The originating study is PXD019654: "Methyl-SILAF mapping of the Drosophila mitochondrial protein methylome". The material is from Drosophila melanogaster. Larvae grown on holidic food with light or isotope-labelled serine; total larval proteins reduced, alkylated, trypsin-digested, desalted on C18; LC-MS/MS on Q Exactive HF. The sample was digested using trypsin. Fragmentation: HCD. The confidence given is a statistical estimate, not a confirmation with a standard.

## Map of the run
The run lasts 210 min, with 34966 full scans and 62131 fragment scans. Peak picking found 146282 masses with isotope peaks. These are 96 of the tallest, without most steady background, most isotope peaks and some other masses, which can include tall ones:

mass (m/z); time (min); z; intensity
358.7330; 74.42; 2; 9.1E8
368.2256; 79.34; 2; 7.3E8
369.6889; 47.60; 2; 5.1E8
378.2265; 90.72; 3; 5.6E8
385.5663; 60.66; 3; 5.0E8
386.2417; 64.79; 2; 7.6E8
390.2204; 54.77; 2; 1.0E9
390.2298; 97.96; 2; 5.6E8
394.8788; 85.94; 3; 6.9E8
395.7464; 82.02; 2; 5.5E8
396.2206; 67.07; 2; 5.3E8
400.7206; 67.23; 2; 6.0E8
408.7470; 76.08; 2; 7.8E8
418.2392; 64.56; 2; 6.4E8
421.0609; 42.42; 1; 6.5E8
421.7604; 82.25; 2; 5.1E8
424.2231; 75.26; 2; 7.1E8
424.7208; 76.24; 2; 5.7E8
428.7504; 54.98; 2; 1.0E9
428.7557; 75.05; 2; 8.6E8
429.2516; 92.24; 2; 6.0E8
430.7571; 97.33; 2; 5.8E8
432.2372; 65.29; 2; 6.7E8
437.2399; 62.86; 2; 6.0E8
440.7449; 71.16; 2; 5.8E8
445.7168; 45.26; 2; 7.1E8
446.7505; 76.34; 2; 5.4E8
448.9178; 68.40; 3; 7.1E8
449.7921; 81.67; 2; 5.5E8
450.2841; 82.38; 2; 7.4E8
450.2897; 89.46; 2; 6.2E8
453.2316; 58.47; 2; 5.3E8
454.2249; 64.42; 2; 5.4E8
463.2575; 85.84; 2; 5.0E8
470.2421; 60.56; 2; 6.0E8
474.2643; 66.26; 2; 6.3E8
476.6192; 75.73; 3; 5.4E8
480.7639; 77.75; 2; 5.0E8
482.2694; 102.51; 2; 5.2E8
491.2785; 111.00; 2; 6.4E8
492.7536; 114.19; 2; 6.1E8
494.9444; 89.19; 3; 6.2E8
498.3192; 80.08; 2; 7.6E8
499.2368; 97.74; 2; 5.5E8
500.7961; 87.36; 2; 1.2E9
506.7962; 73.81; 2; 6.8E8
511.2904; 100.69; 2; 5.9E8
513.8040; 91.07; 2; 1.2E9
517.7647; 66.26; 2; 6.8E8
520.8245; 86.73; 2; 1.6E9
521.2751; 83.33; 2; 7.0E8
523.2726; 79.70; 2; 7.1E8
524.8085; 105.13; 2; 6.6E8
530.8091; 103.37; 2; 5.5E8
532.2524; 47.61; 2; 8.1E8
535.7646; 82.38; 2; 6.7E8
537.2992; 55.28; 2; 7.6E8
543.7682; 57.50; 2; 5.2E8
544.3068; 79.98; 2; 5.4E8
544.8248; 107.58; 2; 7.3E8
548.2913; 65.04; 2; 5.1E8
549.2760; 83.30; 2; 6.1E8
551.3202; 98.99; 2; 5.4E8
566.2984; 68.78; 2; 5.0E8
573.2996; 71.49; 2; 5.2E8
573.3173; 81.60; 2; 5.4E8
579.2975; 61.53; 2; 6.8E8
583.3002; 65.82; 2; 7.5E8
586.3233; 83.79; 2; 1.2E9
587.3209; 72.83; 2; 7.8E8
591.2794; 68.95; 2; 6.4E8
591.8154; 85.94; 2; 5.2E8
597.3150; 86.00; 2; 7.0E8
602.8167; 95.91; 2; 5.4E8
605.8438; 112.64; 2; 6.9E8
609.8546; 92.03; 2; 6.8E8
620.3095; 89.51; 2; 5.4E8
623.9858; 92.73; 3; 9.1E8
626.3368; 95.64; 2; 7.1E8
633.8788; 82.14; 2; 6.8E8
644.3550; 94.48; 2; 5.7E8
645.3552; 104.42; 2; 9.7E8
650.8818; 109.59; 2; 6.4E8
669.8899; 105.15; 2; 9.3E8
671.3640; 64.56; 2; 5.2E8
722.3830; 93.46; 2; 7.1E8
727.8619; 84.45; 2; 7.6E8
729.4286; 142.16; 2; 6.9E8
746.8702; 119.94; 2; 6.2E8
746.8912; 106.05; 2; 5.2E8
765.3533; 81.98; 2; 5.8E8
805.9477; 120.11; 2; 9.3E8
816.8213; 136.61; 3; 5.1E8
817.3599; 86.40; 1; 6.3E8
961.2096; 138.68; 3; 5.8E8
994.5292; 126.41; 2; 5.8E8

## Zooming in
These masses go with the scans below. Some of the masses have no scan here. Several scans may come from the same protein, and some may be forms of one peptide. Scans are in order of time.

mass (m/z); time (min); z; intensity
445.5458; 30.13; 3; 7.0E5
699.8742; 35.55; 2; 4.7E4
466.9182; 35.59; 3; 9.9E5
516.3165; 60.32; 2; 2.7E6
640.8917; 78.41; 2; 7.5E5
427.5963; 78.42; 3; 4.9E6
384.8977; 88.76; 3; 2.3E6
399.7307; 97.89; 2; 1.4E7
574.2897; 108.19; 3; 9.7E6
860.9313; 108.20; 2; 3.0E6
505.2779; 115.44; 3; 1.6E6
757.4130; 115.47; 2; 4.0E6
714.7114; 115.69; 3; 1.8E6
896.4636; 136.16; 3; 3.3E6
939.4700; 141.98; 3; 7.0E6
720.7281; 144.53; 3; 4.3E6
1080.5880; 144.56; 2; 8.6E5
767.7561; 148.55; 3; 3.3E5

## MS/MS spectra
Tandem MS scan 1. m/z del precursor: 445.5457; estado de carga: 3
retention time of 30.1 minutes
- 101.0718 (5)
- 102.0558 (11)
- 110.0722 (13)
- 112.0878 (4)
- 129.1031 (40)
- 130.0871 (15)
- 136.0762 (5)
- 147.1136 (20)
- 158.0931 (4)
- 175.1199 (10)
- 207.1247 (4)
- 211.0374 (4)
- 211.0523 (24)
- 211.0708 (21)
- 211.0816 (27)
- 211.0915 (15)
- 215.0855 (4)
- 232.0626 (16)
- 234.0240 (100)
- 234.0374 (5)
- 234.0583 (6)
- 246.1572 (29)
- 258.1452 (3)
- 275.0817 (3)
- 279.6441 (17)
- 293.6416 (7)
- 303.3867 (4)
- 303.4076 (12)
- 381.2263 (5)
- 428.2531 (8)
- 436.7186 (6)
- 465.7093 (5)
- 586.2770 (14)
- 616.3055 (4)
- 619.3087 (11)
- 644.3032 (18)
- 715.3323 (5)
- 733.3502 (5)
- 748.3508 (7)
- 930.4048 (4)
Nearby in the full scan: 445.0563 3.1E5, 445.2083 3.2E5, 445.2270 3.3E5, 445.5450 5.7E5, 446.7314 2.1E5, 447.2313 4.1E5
Ion assignments: 147.11: y1; 619.31: y5; 748.35: y6; 586.28: b4; 293.64: b4(2+); 930.40: b7; 465.71: b7(2+); 129.10: y1-H2O; 130.09: y1-NH3; 258.15: y2-H2O; 101.07: immonium Q; 102.06: immonium E; 110.07: immonium H; 112.09: immonium R-NH3; 136.08: immonium Y
Peptide call: YREHESQQEK as its M+1 isotope 0.90
Protein: FI21480p1 (mIF2, Q9VAV2)

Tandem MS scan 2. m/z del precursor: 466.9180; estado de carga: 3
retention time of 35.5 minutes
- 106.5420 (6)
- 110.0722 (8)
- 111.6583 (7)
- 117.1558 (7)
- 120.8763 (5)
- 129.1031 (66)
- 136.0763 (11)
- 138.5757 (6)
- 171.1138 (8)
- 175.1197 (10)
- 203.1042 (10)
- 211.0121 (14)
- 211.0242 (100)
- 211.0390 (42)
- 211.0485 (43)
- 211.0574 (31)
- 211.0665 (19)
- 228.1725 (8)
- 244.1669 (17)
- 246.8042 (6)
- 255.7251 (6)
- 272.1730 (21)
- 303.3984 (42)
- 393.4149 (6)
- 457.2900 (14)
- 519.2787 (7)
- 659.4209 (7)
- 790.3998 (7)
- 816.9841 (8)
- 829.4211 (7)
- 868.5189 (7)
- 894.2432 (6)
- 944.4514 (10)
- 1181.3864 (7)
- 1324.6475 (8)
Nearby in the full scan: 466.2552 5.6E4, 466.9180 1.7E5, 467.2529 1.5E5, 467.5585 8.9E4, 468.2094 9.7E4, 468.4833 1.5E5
Ion assignments: 175.12: y1; 272.17: y2; 457.29: y4; 829.42: y7; 944.45: y8; 228.17: b2
Peptide call: VKQVDENEGKPR 0.90
Protein: FI21480p1 (mIF2, Q9VAV2)

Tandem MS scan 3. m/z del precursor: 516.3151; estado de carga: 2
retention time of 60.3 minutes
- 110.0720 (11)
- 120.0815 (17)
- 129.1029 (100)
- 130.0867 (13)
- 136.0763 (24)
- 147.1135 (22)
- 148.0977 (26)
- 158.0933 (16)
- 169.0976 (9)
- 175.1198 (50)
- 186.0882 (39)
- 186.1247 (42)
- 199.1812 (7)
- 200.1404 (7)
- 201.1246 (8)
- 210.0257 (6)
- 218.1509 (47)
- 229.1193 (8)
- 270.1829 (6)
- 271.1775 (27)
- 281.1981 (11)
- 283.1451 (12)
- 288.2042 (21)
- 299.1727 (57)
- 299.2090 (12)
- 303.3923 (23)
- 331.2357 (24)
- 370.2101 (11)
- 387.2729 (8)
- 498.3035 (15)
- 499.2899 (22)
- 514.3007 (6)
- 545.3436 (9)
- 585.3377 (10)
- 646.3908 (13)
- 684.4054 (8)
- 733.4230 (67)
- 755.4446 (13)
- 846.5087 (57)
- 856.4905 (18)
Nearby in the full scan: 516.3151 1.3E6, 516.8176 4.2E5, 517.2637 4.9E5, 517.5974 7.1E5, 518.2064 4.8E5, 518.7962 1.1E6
Ion assignments: 175.12: y1; 545.34: y5; 646.39: y6; 733.42: y7; 846.51: y8; 186.12: b2; 299.21: b3; 158.09: y1-NH3; 169.10: b2-NH3; 281.20: b3-H2O
Peptide call: GKLSTAIVSR 0.90
Protein: FI21480p1 (mIF2, Q9VAV2)

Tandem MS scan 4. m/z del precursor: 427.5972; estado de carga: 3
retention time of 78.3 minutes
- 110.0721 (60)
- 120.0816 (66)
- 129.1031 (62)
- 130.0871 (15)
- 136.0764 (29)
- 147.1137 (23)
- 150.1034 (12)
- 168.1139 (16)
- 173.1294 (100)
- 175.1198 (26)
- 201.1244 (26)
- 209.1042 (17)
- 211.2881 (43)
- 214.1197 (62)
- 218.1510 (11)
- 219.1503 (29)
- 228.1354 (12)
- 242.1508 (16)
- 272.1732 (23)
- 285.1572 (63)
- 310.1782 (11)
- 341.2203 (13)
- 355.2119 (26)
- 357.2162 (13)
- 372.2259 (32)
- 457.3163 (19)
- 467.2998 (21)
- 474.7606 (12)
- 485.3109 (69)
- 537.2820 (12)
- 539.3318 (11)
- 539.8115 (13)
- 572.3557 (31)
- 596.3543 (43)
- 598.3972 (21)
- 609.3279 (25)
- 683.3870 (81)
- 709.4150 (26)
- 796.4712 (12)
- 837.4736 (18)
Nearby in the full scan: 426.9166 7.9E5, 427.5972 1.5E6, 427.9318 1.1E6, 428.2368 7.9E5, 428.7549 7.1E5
Ion assignments: 147.11: y1; 218.15: y2; 355.21: y3; 539.33: y5; 596.35: y6; 683.39: y7; 796.47: y8; 372.23: b4; 485.31: b5; 598.40: b6; 129.10: y1-H2O; 130.09: y1-NH3; 201.12: y2-NH3; 168.11: b2-H2O; 467.30: b5-H2O; 457.32: a5; 242.15: internal GLA; 357.22: internal GSVL; 110.07: immonium H
Peptide call: KGSVLLSGLAHAK 0.99
Protein: FI21480p1 (mIF2, Q9VAV2)

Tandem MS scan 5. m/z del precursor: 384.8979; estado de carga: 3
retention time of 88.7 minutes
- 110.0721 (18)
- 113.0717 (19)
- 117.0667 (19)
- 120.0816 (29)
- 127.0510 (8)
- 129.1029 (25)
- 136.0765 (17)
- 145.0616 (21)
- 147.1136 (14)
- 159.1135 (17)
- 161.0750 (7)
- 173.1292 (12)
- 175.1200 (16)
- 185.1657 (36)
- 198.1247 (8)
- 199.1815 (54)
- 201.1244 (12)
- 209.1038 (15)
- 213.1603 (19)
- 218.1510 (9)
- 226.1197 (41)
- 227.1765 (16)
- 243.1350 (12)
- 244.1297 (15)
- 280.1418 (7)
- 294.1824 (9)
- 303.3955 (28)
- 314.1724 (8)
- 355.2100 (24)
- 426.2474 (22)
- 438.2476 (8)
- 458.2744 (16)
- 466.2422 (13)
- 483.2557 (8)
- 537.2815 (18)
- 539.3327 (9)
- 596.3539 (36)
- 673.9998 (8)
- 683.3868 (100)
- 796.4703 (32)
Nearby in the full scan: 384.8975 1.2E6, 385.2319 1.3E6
Compared with scan 4, the neutral mass is about 128.10 Da lighter. Shared peaks include scan 4's y1, y2, y3, y5, y6, y7 and y8. Moved by the same mass: scan 4's b4 to 244.13 (b3 here).
Ion assignments: 147.11: y1; 218.15: y2; 355.21: y3; 426.25: y4; 539.33: y5; 596.35: y6; 683.39: y7; 796.47: y8; 145.06: b2; 244.13: b3; 129.10: y1-H2O; 201.12: y2-NH3; 127.05: b2-H2O; 226.12: b3-H2O; 117.07: a2; 185.17: internal VL-CO; 199.18: internal LL-CO; 209.10: internal AH; 213.16: internal VL; 227.18: internal LL; 280.14: internal AHA; 110.07: immonium H
Peptide call: GSVLLSGLAHAK 0.99
Protein: FI21480p1 (mIF2, Q9VAV2)

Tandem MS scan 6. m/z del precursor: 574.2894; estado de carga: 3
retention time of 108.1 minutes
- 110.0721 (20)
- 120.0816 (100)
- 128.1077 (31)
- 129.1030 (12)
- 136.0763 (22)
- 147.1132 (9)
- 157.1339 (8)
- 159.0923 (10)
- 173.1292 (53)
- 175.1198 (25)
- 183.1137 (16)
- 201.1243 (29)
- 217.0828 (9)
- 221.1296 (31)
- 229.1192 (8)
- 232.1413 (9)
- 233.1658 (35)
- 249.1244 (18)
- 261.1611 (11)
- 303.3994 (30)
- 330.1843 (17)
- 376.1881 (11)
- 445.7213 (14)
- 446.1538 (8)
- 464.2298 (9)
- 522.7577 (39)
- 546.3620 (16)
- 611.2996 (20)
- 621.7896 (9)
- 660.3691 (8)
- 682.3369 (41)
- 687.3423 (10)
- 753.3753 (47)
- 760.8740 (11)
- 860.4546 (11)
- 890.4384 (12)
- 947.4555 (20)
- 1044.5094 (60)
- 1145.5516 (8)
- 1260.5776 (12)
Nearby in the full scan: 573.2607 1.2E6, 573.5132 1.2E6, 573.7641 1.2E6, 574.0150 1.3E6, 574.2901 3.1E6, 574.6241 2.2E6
Ion assignments: 175.12: y1; 464.23: y4; 611.30: y5; 682.34: y6; 753.38: y7; 890.44: y8; 445.72: y8(2+); 947.46: y9; 1044.51: y10; 522.76: y10(2+); 1145.55: y11; 1260.58: y12; 687.34: y13(2+); 760.87: y14(2+); 201.12: b2; 621.79: y12-H2O(2+); 183.11: b2-H2O; 330.18: b3-H2O; 173.13: a2; 217.08: internal DT; 221.13: internal TF-CO; 229.12: internal LD; 233.17: internal FL-CO; 249.12: internal TF; 261.16: internal FL; 376.19: internal FLD; 110.07: immonium H; 120.08: immonium F
Peptide call: VTFLDTPGHAAFSAMR 0.99
Protein: FI21480p1 (mIF2, Q9VAV2)

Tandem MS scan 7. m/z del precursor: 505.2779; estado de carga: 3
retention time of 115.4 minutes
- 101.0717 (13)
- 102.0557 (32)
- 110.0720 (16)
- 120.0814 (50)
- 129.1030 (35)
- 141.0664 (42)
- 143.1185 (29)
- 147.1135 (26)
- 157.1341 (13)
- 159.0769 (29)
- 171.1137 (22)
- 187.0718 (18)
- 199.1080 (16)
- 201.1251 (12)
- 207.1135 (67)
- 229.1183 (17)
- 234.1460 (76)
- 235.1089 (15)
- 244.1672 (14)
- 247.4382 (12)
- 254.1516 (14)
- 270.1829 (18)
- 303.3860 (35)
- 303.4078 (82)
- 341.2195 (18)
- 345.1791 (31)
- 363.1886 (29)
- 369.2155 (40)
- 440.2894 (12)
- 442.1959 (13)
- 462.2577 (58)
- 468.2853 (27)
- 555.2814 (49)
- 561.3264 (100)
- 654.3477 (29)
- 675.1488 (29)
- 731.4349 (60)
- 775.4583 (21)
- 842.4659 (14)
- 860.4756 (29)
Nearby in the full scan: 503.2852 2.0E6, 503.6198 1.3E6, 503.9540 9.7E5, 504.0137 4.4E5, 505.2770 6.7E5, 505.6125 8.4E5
Ion assignments: 147.11: y1; 234.15: y2; 363.19: y3; 462.26: y4; 561.33: y5; 731.43: y7; 860.48: y8; 187.07: b2; 442.20: b5; 555.28: b6; 654.35: b7; 129.10: y1-H2O; 345.18: y3-H2O; 842.47: y8-H2O; 159.08: a2; 143.12: internal GL-CO; 171.11: internal GL; 199.11: internal PT; 201.13: internal VE-CO; 229.12: internal VE; 270.18: internal GLV; 369.22: internal PTGL; 468.29: internal PTGLV; 102.06: immonium E
Peptide call: ADPTGLVEGIVVESK 0.99
Protein: FI21480p1 (mIF2, Q9VAV2)

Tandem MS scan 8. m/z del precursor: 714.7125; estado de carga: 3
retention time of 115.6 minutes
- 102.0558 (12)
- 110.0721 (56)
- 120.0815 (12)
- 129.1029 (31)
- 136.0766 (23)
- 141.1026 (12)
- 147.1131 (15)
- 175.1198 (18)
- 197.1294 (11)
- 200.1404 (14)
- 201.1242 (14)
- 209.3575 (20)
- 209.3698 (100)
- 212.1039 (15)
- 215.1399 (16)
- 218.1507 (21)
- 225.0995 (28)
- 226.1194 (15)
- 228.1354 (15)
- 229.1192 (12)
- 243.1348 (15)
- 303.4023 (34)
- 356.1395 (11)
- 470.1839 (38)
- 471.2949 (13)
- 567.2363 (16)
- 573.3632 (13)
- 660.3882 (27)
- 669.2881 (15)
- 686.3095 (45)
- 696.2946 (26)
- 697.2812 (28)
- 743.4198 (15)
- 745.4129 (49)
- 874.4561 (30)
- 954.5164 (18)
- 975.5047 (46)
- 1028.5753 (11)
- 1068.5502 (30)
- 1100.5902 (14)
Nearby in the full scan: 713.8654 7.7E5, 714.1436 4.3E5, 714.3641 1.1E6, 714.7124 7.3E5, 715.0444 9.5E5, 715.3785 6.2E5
Ion assignments: 147.11: y1; 218.15: y2; 573.36: y5; 745.41: y7; 874.46: y8; 975.50: y9; 229.12: b2; 954.52: b9; 1068.55: b10; 129.10: y1-H2O; 200.14: y2-H2O; 201.12: a2; 102.06: immonium E; 110.07: immonium H; 136.08: immonium Y
Peptide call: LDIVHYGVGNVTEGDLELAK 0.90
Protein: FI21480p1 (mIF2, Q9VAV2)

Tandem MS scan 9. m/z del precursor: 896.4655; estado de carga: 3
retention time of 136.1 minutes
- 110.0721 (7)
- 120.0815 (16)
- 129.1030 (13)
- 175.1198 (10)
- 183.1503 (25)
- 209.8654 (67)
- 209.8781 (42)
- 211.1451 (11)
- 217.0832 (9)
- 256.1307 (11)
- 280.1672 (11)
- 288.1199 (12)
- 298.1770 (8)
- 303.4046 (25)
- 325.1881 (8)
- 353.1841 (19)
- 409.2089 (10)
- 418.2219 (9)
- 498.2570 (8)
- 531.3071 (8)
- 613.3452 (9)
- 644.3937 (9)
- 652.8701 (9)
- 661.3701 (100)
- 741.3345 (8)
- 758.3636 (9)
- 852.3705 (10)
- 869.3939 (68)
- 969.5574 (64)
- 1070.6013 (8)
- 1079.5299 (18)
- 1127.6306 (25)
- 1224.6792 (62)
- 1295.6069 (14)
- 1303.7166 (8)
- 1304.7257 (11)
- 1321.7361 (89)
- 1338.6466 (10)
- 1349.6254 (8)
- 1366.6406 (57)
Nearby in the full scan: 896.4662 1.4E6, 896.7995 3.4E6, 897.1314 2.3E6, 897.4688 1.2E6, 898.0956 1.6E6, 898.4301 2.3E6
Ion assignments: 175.12: y1; 418.22: y3; 531.31: y4; 644.39: y5; 969.56: y8; 1070.60: y9; 1127.63: y10; 1224.68: y11; 1321.74: y12; 661.37: y12(2+); 741.33: b7; 869.39: b8; 1079.53: b10; 1295.61: b12; 1366.64: b13; 1303.72: y12-H2O; 852.37: b8-NH3; 1349.63: b13-NH3; 1338.65: a13; 183.15: internal PL-CO; 211.15: internal PL; 217.08: internal SE; 256.13: internal PGT; 280.17: internal PLS-H2O; 288.12: internal SEA; 298.18: internal PLS; 353.18: internal PPGT; 498.26: internal PLSEA; 110.07: immonium H; 120.08: immonium F; 1304.73: y12-H2O iso1
Peptide call: GLFDHNGQPLSEAPPGTPVEILGWR 0.99
Protein: FI21480p1 (mIF2, Q9VAV2)

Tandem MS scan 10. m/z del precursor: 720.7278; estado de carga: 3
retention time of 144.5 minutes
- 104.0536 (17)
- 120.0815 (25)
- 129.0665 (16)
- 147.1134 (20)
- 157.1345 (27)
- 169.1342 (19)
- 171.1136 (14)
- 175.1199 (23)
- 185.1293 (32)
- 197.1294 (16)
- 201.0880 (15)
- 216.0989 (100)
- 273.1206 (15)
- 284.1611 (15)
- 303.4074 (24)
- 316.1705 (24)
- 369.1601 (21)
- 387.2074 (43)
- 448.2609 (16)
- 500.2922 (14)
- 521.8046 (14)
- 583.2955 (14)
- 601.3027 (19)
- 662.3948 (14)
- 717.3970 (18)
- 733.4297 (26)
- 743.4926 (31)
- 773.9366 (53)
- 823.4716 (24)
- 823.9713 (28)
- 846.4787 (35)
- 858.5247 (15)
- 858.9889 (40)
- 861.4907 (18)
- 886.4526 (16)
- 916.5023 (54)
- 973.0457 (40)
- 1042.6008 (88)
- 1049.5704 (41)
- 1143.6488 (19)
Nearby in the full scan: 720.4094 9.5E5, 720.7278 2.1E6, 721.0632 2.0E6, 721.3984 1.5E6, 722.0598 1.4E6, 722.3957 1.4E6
Ion assignments: 147.11: y1; 448.26: y4; 662.39: y6; 733.43: y7; 861.49: y8; 1049.57: y10; 823.47: y16(2+); 273.12: b3; 104.05: immonium M; 823.97: y16(2+) iso1
Peptide call: GTNLELLAEAVSTQATLMGLK 0.90 / TNLDAVIEFAIDDSLLVRR 0.05
More than one peptide fits the precursor and some of the fragments.
Protein: FI21480p1 (mIF2, Q9VAV2)

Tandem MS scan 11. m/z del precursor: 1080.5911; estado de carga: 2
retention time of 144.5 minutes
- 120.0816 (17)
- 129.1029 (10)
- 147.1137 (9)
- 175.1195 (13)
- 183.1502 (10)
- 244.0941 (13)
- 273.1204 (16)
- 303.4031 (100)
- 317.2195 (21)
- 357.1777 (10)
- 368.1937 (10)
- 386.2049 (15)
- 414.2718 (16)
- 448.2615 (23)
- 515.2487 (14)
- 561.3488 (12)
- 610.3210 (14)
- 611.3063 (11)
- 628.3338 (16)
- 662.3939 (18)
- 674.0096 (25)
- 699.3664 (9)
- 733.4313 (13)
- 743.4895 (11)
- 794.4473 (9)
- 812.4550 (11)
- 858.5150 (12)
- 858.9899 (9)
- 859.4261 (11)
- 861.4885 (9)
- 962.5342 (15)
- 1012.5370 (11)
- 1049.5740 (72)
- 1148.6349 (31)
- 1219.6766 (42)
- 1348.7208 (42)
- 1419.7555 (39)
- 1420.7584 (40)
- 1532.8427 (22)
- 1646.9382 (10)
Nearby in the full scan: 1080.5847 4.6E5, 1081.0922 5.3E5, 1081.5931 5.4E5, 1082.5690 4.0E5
Same neutral mass as scan 10, at another charge and at about the same time. Shared peaks include that scan's b3, y1, y4, y6, y7, y8 and y10.
Ion assignments: 147.11: y1; 317.22: y3; 448.26: y4; 561.35: y5; 662.39: y6; 733.43: y7; 861.49: y8; 962.53: y9; 1049.57: y10; 1148.63: y11; 1219.68: y12; 1348.72: y13; 1419.76: y14; 1532.84: y15; 273.12: b3; 386.20: b4; 515.25: b5; 628.33: b6; 812.46: b8; 1012.54: b10; 129.10: y1-H2O; 368.19: b4-H2O; 610.32: b6-H2O; 611.31: b6-NH3; 794.45: b8-H2O; 357.18: internal NLE; 1420.76: y14 iso1
Peptide call: GTNLELLAEAVSTQATLMGLK 0.99
Protein: FI21480p1 (mIF2, Q9VAV2)

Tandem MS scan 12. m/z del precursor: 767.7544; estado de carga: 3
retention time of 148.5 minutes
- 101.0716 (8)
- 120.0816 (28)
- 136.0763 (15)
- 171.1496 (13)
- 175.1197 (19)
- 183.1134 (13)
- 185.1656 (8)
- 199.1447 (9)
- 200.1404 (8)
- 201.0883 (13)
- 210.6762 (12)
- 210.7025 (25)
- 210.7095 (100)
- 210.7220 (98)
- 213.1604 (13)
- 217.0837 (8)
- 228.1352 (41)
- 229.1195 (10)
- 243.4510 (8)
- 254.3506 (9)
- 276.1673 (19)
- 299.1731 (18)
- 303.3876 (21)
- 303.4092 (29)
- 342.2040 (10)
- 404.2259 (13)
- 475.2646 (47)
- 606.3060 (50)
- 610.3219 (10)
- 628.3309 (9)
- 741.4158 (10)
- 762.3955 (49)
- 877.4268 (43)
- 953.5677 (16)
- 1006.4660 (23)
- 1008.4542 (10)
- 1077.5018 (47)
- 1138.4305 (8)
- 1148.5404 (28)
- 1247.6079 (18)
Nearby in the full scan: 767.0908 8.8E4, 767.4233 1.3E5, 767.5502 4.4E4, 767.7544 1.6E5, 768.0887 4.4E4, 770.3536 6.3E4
Ion assignments: 175.12: y1; 276.17: y2; 404.23: y3; 475.26: y4; 606.31: y5; 762.40: y7; 877.43: y8; 1006.47: y9; 1077.50: y10; 1148.54: y11; 1247.61: y12; 228.14: b3; 299.17: b4; 628.33: b7; 741.42: b8; 953.57: b10; 610.32: b7-H2O; 101.07: a2; 200.14: a3; 171.15: internal VV-CO; 185.17: internal IV-CO; 199.14: internal VV; 201.09: internal AE; 213.16: internal IV; 217.08: internal TD; 229.12: internal DI; 342.20: internal DII
Peptide call: GAVATDIIVLVVAAEDGVMAQTR as its M+2 isotope 0.99
Protein: FI21480p1 (mIF2, Q9VAV2)

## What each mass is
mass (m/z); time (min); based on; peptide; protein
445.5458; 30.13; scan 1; YREHESQQEK as its M+1 isotope; mIF2
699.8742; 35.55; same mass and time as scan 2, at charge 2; VKQVDENEGKPR; mIF2
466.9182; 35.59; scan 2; VKQVDENEGKPR; mIF2
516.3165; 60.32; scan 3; GKLSTAIVSR; mIF2
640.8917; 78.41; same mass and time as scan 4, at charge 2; KGSVLLSGLAHAK; mIF2
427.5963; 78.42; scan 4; KGSVLLSGLAHAK; mIF2
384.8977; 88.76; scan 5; GSVLLSGLAHAK; mIF2
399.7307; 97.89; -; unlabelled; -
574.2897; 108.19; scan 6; VTFLDTPGHAAFSAMR; mIF2
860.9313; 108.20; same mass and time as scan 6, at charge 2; VTFLDTPGHAAFSAMR; mIF2
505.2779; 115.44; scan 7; ADPTGLVEGIVVESK; mIF2
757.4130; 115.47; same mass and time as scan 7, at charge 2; ADPTGLVEGIVVESK; mIF2
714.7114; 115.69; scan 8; LDIVHYGVGNVTEGDLELAK; mIF2
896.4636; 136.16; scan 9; GLFDHNGQPLSEAPPGTPVEILGWR; mIF2
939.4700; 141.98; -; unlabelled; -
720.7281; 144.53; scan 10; GTNLELLAEAVSTQATLMGLK; mIF2
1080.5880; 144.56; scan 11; GTNLELLAEAVSTQATLMGLK; mIF2
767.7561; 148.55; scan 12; GAVATDIIVLVVAAEDGVMAQTR as its M+2 isotope; mIF2

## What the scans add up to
- Scans 1, 2, 3, 4, 5, 6, 7, 8, 9, 10, 11 and 12: 11 peptides of FI21480p1 (mIF2, Q9VAV2). These scans cover residues 212-227, 230-252, 310-345, 351-360, 365-377, 380-404, 428-437, 477-488 and 519-538 of its 696 residues.